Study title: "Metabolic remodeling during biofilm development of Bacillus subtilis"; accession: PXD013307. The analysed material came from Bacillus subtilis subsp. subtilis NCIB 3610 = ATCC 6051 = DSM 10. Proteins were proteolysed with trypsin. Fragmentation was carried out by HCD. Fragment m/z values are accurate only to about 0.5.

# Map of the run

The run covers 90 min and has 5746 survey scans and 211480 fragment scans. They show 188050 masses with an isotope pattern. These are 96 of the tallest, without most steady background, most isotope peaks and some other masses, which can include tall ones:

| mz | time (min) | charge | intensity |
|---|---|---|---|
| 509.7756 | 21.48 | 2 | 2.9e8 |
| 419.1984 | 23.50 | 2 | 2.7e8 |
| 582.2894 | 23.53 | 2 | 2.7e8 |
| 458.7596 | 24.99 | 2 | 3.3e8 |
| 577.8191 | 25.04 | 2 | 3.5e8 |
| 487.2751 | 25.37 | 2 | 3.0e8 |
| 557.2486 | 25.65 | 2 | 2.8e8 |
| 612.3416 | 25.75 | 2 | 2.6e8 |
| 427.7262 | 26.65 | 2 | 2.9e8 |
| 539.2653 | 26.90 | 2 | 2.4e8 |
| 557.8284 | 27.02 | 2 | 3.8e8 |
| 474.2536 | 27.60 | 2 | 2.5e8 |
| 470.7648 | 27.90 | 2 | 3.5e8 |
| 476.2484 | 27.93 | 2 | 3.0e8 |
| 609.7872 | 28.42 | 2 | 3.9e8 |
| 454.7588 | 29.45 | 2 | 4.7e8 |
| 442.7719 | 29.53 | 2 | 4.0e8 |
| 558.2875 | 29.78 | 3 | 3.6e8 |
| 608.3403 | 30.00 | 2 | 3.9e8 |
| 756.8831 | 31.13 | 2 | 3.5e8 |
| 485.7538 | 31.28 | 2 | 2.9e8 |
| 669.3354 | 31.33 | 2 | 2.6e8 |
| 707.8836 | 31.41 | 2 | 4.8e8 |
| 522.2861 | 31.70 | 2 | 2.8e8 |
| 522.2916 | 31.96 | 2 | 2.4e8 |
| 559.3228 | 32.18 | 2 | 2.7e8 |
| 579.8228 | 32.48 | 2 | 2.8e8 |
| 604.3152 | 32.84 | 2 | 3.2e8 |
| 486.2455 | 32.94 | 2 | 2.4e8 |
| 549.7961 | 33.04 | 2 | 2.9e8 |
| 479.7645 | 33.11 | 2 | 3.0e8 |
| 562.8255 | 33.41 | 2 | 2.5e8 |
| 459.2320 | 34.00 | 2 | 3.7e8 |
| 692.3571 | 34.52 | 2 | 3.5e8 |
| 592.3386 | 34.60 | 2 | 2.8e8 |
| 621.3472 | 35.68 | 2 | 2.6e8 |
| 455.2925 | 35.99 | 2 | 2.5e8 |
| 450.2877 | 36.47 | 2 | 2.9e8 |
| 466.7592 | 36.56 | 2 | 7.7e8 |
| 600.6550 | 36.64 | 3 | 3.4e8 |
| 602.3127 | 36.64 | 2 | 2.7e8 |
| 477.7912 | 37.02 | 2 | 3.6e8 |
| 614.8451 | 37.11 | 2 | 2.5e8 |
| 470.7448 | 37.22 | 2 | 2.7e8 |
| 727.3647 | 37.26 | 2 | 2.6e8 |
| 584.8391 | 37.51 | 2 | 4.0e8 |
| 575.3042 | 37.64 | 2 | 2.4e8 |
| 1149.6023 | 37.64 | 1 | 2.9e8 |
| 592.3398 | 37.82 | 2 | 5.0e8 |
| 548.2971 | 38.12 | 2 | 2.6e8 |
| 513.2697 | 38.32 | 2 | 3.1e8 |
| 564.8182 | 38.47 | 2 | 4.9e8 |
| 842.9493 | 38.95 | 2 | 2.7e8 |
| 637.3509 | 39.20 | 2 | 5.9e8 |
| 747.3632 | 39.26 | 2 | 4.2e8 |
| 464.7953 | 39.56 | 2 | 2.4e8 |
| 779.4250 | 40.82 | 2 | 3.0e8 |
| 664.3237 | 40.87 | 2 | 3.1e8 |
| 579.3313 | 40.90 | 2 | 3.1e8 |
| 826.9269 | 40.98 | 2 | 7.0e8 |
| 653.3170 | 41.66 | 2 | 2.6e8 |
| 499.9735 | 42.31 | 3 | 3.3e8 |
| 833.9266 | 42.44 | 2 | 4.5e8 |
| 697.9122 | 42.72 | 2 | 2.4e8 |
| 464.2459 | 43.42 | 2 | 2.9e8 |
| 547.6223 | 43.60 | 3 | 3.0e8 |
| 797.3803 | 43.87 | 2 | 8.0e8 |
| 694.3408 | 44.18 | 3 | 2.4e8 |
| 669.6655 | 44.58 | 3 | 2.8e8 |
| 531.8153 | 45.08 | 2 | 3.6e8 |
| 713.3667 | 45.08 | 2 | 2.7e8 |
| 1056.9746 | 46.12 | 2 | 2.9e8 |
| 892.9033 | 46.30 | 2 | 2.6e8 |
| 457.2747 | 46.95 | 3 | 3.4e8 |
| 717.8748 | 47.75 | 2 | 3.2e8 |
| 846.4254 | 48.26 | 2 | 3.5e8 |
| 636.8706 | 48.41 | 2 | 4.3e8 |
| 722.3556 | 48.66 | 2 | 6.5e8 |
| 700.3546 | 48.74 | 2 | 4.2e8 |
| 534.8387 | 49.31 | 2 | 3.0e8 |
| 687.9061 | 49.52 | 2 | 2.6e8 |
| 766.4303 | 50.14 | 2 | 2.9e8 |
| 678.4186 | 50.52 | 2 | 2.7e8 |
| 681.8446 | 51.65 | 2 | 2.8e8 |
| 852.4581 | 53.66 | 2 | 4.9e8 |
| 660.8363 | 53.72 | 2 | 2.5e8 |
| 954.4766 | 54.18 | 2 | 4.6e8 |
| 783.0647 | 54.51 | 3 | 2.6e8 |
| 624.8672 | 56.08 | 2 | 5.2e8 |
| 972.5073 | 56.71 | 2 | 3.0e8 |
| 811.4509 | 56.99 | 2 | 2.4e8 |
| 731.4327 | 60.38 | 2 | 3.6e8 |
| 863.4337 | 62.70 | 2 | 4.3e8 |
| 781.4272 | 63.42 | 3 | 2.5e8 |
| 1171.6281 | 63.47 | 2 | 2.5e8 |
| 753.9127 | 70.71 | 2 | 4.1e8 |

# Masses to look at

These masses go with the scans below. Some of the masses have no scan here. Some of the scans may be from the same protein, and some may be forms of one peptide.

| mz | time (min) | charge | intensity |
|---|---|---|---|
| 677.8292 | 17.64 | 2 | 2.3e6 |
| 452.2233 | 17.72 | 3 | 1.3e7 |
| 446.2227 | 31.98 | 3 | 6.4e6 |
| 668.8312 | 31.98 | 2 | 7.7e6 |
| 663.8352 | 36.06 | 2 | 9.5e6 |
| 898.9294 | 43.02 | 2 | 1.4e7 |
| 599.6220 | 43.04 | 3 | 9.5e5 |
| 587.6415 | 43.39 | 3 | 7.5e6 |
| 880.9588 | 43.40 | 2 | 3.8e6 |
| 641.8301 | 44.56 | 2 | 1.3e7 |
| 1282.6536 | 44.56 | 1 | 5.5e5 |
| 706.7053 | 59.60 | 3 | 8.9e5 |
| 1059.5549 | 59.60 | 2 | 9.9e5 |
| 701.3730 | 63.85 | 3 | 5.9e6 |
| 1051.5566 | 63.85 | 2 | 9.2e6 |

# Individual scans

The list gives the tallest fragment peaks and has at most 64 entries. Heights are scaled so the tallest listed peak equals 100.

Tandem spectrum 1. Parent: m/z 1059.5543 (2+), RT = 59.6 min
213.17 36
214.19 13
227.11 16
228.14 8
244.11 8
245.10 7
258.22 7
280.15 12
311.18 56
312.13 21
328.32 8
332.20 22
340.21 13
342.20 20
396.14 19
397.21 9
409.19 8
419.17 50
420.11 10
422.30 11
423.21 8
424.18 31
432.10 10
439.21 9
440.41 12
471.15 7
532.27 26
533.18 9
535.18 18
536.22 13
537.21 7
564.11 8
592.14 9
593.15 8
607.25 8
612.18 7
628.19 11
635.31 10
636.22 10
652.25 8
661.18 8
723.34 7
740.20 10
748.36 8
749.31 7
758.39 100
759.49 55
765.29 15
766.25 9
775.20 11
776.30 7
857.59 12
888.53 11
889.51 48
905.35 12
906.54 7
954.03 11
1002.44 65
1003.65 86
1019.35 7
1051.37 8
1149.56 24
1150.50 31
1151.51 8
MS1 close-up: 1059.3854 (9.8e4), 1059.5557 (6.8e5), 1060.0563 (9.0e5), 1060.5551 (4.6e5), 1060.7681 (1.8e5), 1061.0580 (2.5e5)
Interpretation: LVEPVNLGM[Oxidation]FPFPEISGQK - 0.99
Protein: Uncharacterized ABC transporter extracellular-binding protein YurO (yurO, O32156)
Ions assigned:
| m/z | ion |
|---|---|
| 332.20 | y3 +GQK |
| 419.17 | y4 +S |
| 532.27 | y5 +I |
| 661.18 | y6 +E |
| 758.39 | y7 +P |
| 905.35 | y8 +F |
| 1002.44 | y9 +P |
| 1149.56 | y10 +F |
| 213.17 | b2 +LV |
| 342.20 | b3 +E |
| 439.21 | b4 +P |
| 652.25 | b6 +VN |
| 765.29 | b7 +L |
| 258.22 | y2-17 |
| 635.31 | b6-17 |
| 748.36 | b7-17 |
| 420.11 | y4+i |
| 533.18 | y5+i |
| 759.49 | y7+i |
| 766.25 | b7+i |
| 906.54 | y8+i |

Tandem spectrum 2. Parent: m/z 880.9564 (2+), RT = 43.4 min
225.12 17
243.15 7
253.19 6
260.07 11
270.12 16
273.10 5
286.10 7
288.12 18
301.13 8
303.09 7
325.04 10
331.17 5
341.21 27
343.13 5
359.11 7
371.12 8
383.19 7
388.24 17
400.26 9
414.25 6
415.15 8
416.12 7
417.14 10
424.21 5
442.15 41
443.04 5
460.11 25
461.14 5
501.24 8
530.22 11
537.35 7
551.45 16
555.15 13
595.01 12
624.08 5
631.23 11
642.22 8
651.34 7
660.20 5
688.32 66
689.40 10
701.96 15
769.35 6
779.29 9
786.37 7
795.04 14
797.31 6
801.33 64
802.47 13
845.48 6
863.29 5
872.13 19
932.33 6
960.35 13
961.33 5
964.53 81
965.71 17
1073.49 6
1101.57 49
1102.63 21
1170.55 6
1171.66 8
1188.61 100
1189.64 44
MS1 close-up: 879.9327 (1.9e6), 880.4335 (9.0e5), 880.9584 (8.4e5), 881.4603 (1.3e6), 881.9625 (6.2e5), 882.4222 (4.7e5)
Interpretation: ATWTISHYIGTLNQR - 0.99
Protein: Uncharacterized ABC transporter extracellular-binding protein YurO (yurO, O32156)
Ions assigned:
| m/z | ion |
|---|---|
| 303.09 | y2 +QR |
| 417.14 | y3 +N |
| 530.22 | y4 +L |
| 631.23 | y5 +T |
| 688.32 | y6 +G |
| 801.33 | y7 +I |
| 964.53 | y8 +Y |
| 1101.57 | y9 +H |
| 551.45 | y9(2+) |
| 1188.61 | y10 +S |
| 595.01 | y10(2+) |
| 651.34 | y11(2+) +I |
| 701.96 | y12(2+) +T |
| 795.04 | y13(2+) +W |
| 845.48 | y14(2+) +T |
| 359.11 | b3 +ATW |
| 460.11 | b4 +T |
| 660.20 | b6 +IS |
| 797.31 | b7 +H |
| 960.35 | b8 +Y |
| 1073.49 | b9 +I |
| 286.10 | y2-17 |
| 400.26 | y3-17 |
| 1170.55 | y10-18 |
| 1171.66 | y10-17 |
| 341.21 | b3-18 |
| 442.15 | b4-18 |
| 555.15 | b5-18 |
| 642.22 | b6-18 |
| 779.29 | b7-18 |
| 331.17 | a3 |
| 769.35 | a7 |
| 932.33 | a8 |
| 872.13 | parent-18(2+) |
| 443.04 | b4-18+i |
| 461.14 | b4+i |
| 689.40 | y6+i |
| 802.47 | y7+i |
| 961.33 | b8+i |
| 965.71 | y8+i |
| 1102.63 | y9+i |
| 1189.64 | y10+i |

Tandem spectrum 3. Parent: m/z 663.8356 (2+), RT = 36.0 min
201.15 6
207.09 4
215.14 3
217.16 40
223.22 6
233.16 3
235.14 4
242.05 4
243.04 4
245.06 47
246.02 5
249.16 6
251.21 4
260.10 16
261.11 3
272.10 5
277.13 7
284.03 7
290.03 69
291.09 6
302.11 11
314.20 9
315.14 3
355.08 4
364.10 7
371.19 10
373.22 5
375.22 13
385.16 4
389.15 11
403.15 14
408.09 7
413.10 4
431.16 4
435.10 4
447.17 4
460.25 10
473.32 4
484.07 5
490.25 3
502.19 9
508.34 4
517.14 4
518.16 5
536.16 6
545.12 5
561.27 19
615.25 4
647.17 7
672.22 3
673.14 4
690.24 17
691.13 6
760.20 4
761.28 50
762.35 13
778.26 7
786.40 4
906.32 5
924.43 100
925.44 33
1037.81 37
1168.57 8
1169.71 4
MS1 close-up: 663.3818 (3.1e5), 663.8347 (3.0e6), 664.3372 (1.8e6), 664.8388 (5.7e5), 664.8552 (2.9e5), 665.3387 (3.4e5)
Interpretation: SAMIYAETAEIK - 0.50; else SAMIYAETAELK - 0.50
The I/L forms fit the peaks equally well.
Protein: Uncharacterized ABC transporter extracellular-binding protein YurO (yurO, O32156)
Ions assigned for the leading candidate:
| m/z | ion |
|---|---|
| 260.10 | y2 +IK |
| 389.15 | y3 +E |
| 460.25 | y4 +A |
| 561.27 | y5 +T |
| 690.24 | y6 +E |
| 761.28 | y7 +A |
| 924.43 | y8 +Y |
| 1168.57 | y10 +MI |
| 290.03 | b3 +SAM |
| 403.15 | b4 +I |
| 242.05 | y2-18 |
| 243.04 | y2-17 |
| 371.19 | y3-18 |
| 672.22 | y6-18 |
| 906.32 | y8-18 |
| 272.10 | b3-18 |
| 385.16 | b4-18 |
| 375.22 | a4 |
| 691.13 | y6+i |
| 762.35 | y7+i |
| 925.44 | y8+i |
| 1169.71 | y10+i |

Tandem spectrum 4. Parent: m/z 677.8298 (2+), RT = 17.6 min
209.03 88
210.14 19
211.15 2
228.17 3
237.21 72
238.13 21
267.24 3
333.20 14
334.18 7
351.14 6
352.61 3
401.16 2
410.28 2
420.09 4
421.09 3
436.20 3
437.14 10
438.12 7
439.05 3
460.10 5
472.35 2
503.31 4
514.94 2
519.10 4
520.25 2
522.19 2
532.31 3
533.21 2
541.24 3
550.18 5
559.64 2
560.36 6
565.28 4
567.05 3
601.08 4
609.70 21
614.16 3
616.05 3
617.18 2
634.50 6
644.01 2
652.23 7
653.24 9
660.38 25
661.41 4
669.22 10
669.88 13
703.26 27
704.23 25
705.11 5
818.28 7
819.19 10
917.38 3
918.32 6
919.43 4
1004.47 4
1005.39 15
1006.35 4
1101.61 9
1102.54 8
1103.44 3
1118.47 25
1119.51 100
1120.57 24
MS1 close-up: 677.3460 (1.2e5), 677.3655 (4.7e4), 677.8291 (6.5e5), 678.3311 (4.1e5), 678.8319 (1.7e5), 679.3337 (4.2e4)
Interpretation: HVNSVDHEYVR - 0.99
Protein: Uncharacterized ABC transporter extracellular-binding protein YurO (yurO, O32156)
Ions assigned:
| m/z | ion |
|---|---|
| 437.14 | y3 +YVR |
| 703.26 | y5 +HE |
| 818.28 | y6 +D |
| 917.38 | y7 +V |
| 1004.47 | y8 +S |
| 1118.47 | y9 +N |
| 609.70 | y10(2+) +V |
| 237.21 | b2 +HV |
| 351.14 | b3 +N |
| 438.12 | b4 +S |
| 652.23 | b6 +VD |
| 918.32 | b8 +HE |
| 333.20 | b3-18 |
| 519.10 | b5-18 |
| 209.03 | a2 |
| 439.05 | b4+i |
| 919.43 | b8+i |

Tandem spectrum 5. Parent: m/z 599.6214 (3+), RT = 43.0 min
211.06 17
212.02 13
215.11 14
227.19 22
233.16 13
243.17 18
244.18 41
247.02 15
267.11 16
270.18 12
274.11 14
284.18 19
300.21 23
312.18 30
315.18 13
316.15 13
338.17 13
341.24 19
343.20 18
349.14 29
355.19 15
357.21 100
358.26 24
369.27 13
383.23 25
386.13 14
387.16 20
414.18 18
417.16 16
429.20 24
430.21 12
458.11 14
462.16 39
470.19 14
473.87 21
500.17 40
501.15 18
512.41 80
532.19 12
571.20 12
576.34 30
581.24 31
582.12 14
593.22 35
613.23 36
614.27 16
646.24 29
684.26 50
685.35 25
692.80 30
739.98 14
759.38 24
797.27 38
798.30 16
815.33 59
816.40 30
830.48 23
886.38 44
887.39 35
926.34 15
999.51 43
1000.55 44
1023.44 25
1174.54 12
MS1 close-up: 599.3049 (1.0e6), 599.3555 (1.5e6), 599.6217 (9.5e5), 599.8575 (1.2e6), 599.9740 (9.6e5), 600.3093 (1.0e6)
Interpretation: GSSEALTGAPEGFMISSR - 0.90
Protein: Uncharacterized ABC transporter extracellular-binding protein YurO (yurO, O32156)
Ions assigned:
| m/z | ion |
|---|---|
| 349.14 | y3 +SSR |
| 462.16 | y4 +I |
| 593.22 | y5 +M |
| 797.27 | y7 +GF |
| 926.34 | y8 +E |
| 1023.44 | y9 +P |
| 512.41 | y9(2+) |
| 576.34 | y11(2+) +GA |
| 646.24 | b7 |
| 414.18 | b5-18 |
| 759.38 | b16-18(2+) |
| 798.30 | y7+i |

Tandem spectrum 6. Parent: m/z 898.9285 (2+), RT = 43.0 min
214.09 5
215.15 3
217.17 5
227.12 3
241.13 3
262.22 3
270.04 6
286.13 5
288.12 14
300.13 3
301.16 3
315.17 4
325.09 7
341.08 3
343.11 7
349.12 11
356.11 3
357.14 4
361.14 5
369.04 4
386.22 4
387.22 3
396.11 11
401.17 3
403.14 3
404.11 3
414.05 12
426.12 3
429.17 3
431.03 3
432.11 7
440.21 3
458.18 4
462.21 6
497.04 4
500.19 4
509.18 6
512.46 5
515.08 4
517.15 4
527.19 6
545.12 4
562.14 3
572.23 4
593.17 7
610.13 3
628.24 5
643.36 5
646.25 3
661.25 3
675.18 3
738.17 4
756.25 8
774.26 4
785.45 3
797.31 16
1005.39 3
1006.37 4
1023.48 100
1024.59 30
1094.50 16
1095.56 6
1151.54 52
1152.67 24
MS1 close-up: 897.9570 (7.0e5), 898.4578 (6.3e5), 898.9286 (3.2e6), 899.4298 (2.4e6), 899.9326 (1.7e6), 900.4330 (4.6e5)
The same neutral mass as scan 5, in a different charge state and at about the same time. Recurring here: that scan's b7, y3, y4, y5, y7 and y9.
Interpretation: GSSEALTGAPEGFMISSR - 0.99
Protein: Uncharacterized ABC transporter extracellular-binding protein YurO (yurO, O32156)
Ions assigned:
| m/z | ion |
|---|---|
| 262.22 | y2 +SR |
| 349.12 | y3 +S |
| 462.21 | y4 +I |
| 593.17 | y5 +M |
| 797.31 | y7 +GF |
| 1023.48 | y9 +PE |
| 1094.50 | y10 +A |
| 1151.54 | y11 +G |
| 361.14 | b4 |
| 432.11 | b5 +A |
| 545.12 | b6 +L |
| 646.25 | b7 +T |
| 774.26 | b9 +GA |
| 1005.39 | y9-18 |
| 1006.37 | y9-17 |
| 214.09 | b3-18 |
| 343.11 | b4-18 |
| 414.05 | b5-18 |
| 527.19 | b6-18 |
| 628.24 | b7-18 |
| 756.25 | b9-18 |
| 404.11 | a5 |
| 517.15 | a6 |
| 1024.59 | y9+i |
| 1095.56 | y10+i |
| 1152.67 | y11+i |

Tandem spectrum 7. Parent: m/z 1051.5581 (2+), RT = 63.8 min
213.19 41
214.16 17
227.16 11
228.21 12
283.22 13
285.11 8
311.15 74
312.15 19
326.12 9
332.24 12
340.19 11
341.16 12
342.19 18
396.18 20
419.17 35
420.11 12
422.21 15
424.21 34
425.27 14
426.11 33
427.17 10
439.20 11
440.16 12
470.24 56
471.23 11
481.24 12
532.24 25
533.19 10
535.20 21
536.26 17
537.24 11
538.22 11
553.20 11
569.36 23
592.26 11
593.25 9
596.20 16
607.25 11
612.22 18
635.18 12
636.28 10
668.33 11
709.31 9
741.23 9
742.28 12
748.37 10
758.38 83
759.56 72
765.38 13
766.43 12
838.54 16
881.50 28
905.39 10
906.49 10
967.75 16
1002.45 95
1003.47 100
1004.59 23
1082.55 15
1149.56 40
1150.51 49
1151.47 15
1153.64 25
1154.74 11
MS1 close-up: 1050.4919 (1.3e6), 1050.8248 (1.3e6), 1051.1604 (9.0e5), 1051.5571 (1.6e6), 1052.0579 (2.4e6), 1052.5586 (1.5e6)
Relative to scan 1, the neutral mass is about 15.99 Da lighter. Recurring here: scan 1's b7, y3, y4, y5, y7, y8, y9 and y10.
Interpretation: LVEPVNLGMFPFPEISGQK - 0.99
Protein: Uncharacterized ABC transporter extracellular-binding protein YurO (yurO, O32156)
Ions assigned:
| m/z | ion |
|---|---|
| 332.24 | y3 +GQK |
| 419.17 | y4 +S |
| 532.24 | y5 +I |
| 758.38 | y7 +PE |
| 905.39 | y8 +F |
| 1002.45 | y9 +P |
| 1149.56 | y10 +F |
| 213.19 | b2 +LV |
| 342.19 | b3 +E |
| 439.20 | b4 +P |
| 765.38 | b7 +VNL |
| 748.37 | b7-17 |
| 1082.55 | b10-18 |
| 420.11 | y4+i |
| 533.19 | y5+i |

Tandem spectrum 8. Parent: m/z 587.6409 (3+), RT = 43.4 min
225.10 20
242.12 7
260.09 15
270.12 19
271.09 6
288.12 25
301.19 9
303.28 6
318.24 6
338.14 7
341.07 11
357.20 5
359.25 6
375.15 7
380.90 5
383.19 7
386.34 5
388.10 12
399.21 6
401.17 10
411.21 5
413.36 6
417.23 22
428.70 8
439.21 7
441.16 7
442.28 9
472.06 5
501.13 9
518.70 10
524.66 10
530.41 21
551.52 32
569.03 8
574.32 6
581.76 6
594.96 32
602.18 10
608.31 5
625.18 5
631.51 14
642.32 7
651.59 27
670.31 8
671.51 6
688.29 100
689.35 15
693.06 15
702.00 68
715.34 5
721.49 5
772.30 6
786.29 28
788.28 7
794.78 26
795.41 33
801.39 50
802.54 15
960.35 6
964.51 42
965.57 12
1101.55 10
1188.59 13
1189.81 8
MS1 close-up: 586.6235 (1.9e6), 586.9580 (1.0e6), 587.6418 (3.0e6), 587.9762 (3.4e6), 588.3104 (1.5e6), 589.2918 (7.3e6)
Same neutral mass as scan 2, in a different charge state and at about the same time. Recurring here: that scan's y8, y9, y9(2+), y10, y10(2+), y11(2+), y12(2+) and y13(2+).
Interpretation: ATWTISHYIGTLNQR - 0.99
Protein: Uncharacterized ABC transporter extracellular-binding protein YurO (yurO, O32156)
Ions assigned:
| m/z | ion |
|---|---|
| 303.28 | y2 +QR |
| 417.23 | y3 +N |
| 688.29 | y6 +GTL |
| 801.39 | y7 +I |
| 401.17 | y7(2+) |
| 964.51 | y8 +Y |
| 1101.55 | y9 +H |
| 551.52 | y9(2+) |
| 1188.59 | y10 +S |
| 594.96 | y10(2+) |
| 651.59 | y11(2+) +I |
| 702.00 | y12(2+) +T |
| 795.41 | y13(2+) +W |
| 359.25 | b3 +ATW |
| 960.35 | b8 |
| 670.31 | y6-18 |
| 693.06 | y12-18(2+) |
| 341.07 | b3-18 |
| 442.28 | b4-18 |
| 530.41 | y4 or y13(3+) |
| 689.35 | y6+i |
| 802.54 | y7+i |
| 965.57 | y8+i |

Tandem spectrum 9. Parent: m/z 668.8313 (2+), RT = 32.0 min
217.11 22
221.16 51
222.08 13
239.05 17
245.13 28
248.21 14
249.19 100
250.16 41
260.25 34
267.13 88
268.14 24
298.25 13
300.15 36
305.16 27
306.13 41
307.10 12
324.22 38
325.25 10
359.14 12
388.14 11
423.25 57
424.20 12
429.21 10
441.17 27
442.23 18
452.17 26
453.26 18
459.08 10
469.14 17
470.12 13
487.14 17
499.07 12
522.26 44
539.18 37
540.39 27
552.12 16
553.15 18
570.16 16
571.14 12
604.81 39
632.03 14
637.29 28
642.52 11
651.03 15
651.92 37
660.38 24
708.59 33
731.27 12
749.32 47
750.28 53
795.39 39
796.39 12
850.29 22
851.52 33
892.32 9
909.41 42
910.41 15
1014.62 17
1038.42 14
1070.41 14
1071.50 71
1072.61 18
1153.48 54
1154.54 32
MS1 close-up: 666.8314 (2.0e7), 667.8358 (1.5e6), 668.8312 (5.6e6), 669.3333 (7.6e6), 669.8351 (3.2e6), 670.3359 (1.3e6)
Interpretation: EHGYTPISFGTK - 0.99
Protein: Uncharacterized ABC transporter extracellular-binding protein YurO (yurO, O32156)
Ions assigned:
| m/z | ion |
|---|---|
| 248.21 | y2 +TK |
| 305.16 | y3 +G |
| 452.17 | y4 +F |
| 539.18 | y5 +S |
| 749.32 | y7 +PI |
| 850.29 | y8 +T |
| 1070.41 | y10 +GY |
| 267.13 | b2 +EH |
| 324.22 | b3 +G |
| 487.14 | b4 +Y |
| 731.27 | y7-18 |
| 249.19 | b2-18 |
| 306.13 | b3-18 |
| 469.14 | b4-18 |
| 570.16 | b5-18 |
| 1071.50 | b10-18 |
| 239.05 | a2 |
| 459.08 | a4 |
| 1072.61 | b10-18+i |

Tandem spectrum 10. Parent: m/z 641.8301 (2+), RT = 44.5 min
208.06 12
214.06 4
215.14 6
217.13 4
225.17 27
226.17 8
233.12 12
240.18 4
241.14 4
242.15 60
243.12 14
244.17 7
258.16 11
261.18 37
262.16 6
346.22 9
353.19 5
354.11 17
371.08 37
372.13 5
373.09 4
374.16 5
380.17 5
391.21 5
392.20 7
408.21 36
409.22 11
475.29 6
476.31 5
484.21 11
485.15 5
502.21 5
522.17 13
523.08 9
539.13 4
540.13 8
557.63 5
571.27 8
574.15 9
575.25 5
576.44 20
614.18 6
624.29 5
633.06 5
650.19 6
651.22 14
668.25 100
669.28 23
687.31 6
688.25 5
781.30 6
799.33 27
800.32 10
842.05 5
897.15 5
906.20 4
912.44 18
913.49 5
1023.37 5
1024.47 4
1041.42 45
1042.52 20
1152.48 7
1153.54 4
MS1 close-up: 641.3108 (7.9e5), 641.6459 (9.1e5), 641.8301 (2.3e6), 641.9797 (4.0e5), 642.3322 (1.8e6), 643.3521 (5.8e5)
Interpretation: LQELMPYFNK - 0.99
Protein: Uncharacterized ABC transporter extracellular-binding protein YurO (yurO, O32156)
Ions assigned:
| m/z | ion |
|---|---|
| 261.18 | y2 +NK |
| 408.21 | y3 +F |
| 571.27 | y4 +Y |
| 668.25 | y5 +P |
| 799.33 | y6 +M |
| 912.44 | y7 +L |
| 1041.42 | y8 +E |
| 242.15 | b2 +LQ |
| 371.08 | b3 +E |
| 484.21 | b4 +L |
| 391.21 | y3-17 |
| 651.22 | y5-17 |
| 781.30 | y6-18 |
| 1023.37 | y8-18 |
| 1152.48 | y9-17 |
| 576.44 | y9-18(2+) |
| 225.17 | b2-17 |
| 353.19 | b3-18 |
| 354.11 | b3-17 |
| 214.06 | a2 |
| 372.13 | b3+i |
| 409.22 | y3+i |
| 669.28 | y5+i |
| 800.32 | y6+i |
| 913.49 | y7+i |
| 1042.52 | y8+i |
| 1153.54 | y9-17+i |

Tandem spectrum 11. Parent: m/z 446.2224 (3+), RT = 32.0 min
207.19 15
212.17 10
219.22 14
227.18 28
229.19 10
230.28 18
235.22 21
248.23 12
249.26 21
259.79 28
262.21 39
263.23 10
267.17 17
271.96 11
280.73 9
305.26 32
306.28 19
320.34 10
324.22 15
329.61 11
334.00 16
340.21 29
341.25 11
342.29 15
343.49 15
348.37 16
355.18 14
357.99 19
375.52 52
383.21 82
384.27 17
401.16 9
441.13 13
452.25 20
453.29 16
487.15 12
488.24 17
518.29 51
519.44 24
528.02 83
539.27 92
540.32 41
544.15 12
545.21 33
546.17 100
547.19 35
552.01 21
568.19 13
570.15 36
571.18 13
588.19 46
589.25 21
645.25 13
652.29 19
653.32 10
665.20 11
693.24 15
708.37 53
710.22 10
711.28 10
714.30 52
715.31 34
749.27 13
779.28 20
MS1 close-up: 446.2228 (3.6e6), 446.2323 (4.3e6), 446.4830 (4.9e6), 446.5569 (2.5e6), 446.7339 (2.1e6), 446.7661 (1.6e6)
Same neutral mass as scan 9, at another charge and at about the same time. Recurring here: that scan's b2, b3, b4, y2, y3, y4, y5 and y7.
Interpretation: EHGYTPISFGTK - 0.99
Protein: Uncharacterized ABC transporter extracellular-binding protein YurO (yurO, O32156)
Ions assigned:
| m/z | ion |
|---|---|
| 248.23 | y2 +TK |
| 305.26 | y3 +G |
| 452.25 | y4 +F |
| 539.27 | y5 +S |
| 652.29 | y6 +I |
| 749.27 | y7 +P |
| 375.52 | y7(2+) |
| 267.17 | b2 +EH |
| 324.22 | b3 +G |
| 487.15 | b4 +Y |
| 588.19 | b5 +T |
| 545.21 | b10(2+) |
| 540.32 | y5+i |
| 589.25 | b5+i |
| 653.32 | y6+i |

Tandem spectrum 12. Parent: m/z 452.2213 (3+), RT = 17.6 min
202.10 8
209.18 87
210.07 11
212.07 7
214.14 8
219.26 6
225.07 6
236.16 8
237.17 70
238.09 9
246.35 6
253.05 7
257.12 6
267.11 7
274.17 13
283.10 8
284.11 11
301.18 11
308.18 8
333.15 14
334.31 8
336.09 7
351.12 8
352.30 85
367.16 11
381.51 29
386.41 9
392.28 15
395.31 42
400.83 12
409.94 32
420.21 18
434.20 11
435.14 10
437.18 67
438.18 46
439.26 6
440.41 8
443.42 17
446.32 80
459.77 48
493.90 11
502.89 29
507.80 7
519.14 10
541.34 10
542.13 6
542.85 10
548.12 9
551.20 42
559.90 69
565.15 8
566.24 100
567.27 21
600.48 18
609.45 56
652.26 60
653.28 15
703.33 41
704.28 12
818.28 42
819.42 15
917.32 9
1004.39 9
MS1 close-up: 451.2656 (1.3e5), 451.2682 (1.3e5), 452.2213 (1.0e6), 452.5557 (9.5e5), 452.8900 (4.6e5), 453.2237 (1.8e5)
The same neutral mass as scan 4, in a different charge state and at about the same time. Recurring here: scan 4's b3, b6, y3, y5, y6, y7, y8 and y10(2+).
Interpretation: HVNSVDHEYVR - 0.99
Protein: Uncharacterized ABC transporter extracellular-binding protein YurO (yurO, O32156)
Ions assigned:
| m/z | ion |
|---|---|
| 274.17 | y2 +VR |
| 437.18 | y3 +Y |
| 566.24 | y4 +E |
| 703.33 | y5 +H |
| 352.30 | y5(2+) |
| 818.28 | y6 +D |
| 409.94 | y6(2+) |
| 917.32 | y7 +V |
| 1004.39 | y8 +S |
| 502.89 | y8(2+) |
| 559.90 | y9(2+) +N |
| 609.45 | y10(2+) +V |
| 237.17 | b2 +HV |
| 351.12 | b3 +N |
| 652.26 | b6 +SVD |
| 395.31 | b7(2+) +H |
| 541.34 | b9(2+) +EY |
| 257.12 | y2-17 |
| 333.15 | b3-18 |
| 209.18 | a2 |
| 420.21 | y3-17 or b4-18 |
| 446.32 | parent-18(3+) |
| 567.27 | y4+i |
| 653.28 | b6+i |
| 704.28 | y5+i |
| 819.42 | y6+i |

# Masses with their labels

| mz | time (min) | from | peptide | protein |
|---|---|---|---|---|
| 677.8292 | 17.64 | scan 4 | HVNSVDHEYVR | yurO |
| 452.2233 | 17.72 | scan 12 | HVNSVDHEYVR | yurO |
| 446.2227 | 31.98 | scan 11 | EHGYTPISFGTK | yurO |
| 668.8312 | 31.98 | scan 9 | EHGYTPISFGTK | yurO |
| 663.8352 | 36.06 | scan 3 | SAMIYAETAEIK (I or L uncertain) | yurO |
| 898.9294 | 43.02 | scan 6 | GSSEALTGAPEGFMISSR | yurO |
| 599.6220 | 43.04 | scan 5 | GSSEALTGAPEGFMISSR | yurO |
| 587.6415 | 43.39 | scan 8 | ATWTISHYIGTLNQR | yurO |
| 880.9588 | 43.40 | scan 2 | ATWTISHYIGTLNQR | yurO |
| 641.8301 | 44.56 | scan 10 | LQELMPYFNK | yurO |
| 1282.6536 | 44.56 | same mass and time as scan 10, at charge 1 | LQELMPYFNK | yurO |
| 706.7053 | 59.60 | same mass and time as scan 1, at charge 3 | LVEPVNLGM[Oxidation]FPFPEISGQK | yurO |
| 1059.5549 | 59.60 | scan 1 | LVEPVNLGM[Oxidation]FPFPEISGQK | yurO |
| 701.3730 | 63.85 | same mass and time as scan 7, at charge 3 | LVEPVNLGMFPFPEISGQK | yurO |
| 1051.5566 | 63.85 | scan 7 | LVEPVNLGMFPFPEISGQK | yurO |

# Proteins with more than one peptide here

- Scans 1, 2, 3, 4, 5, 6, 7, 8, 9, 10, 11 and 12: 7 peptides of Uncharacterized ABC transporter extracellular-binding protein YurO (yurO, O32156). These scans cover residues 182-208, 238-258 and 266-314 of its 422 residues.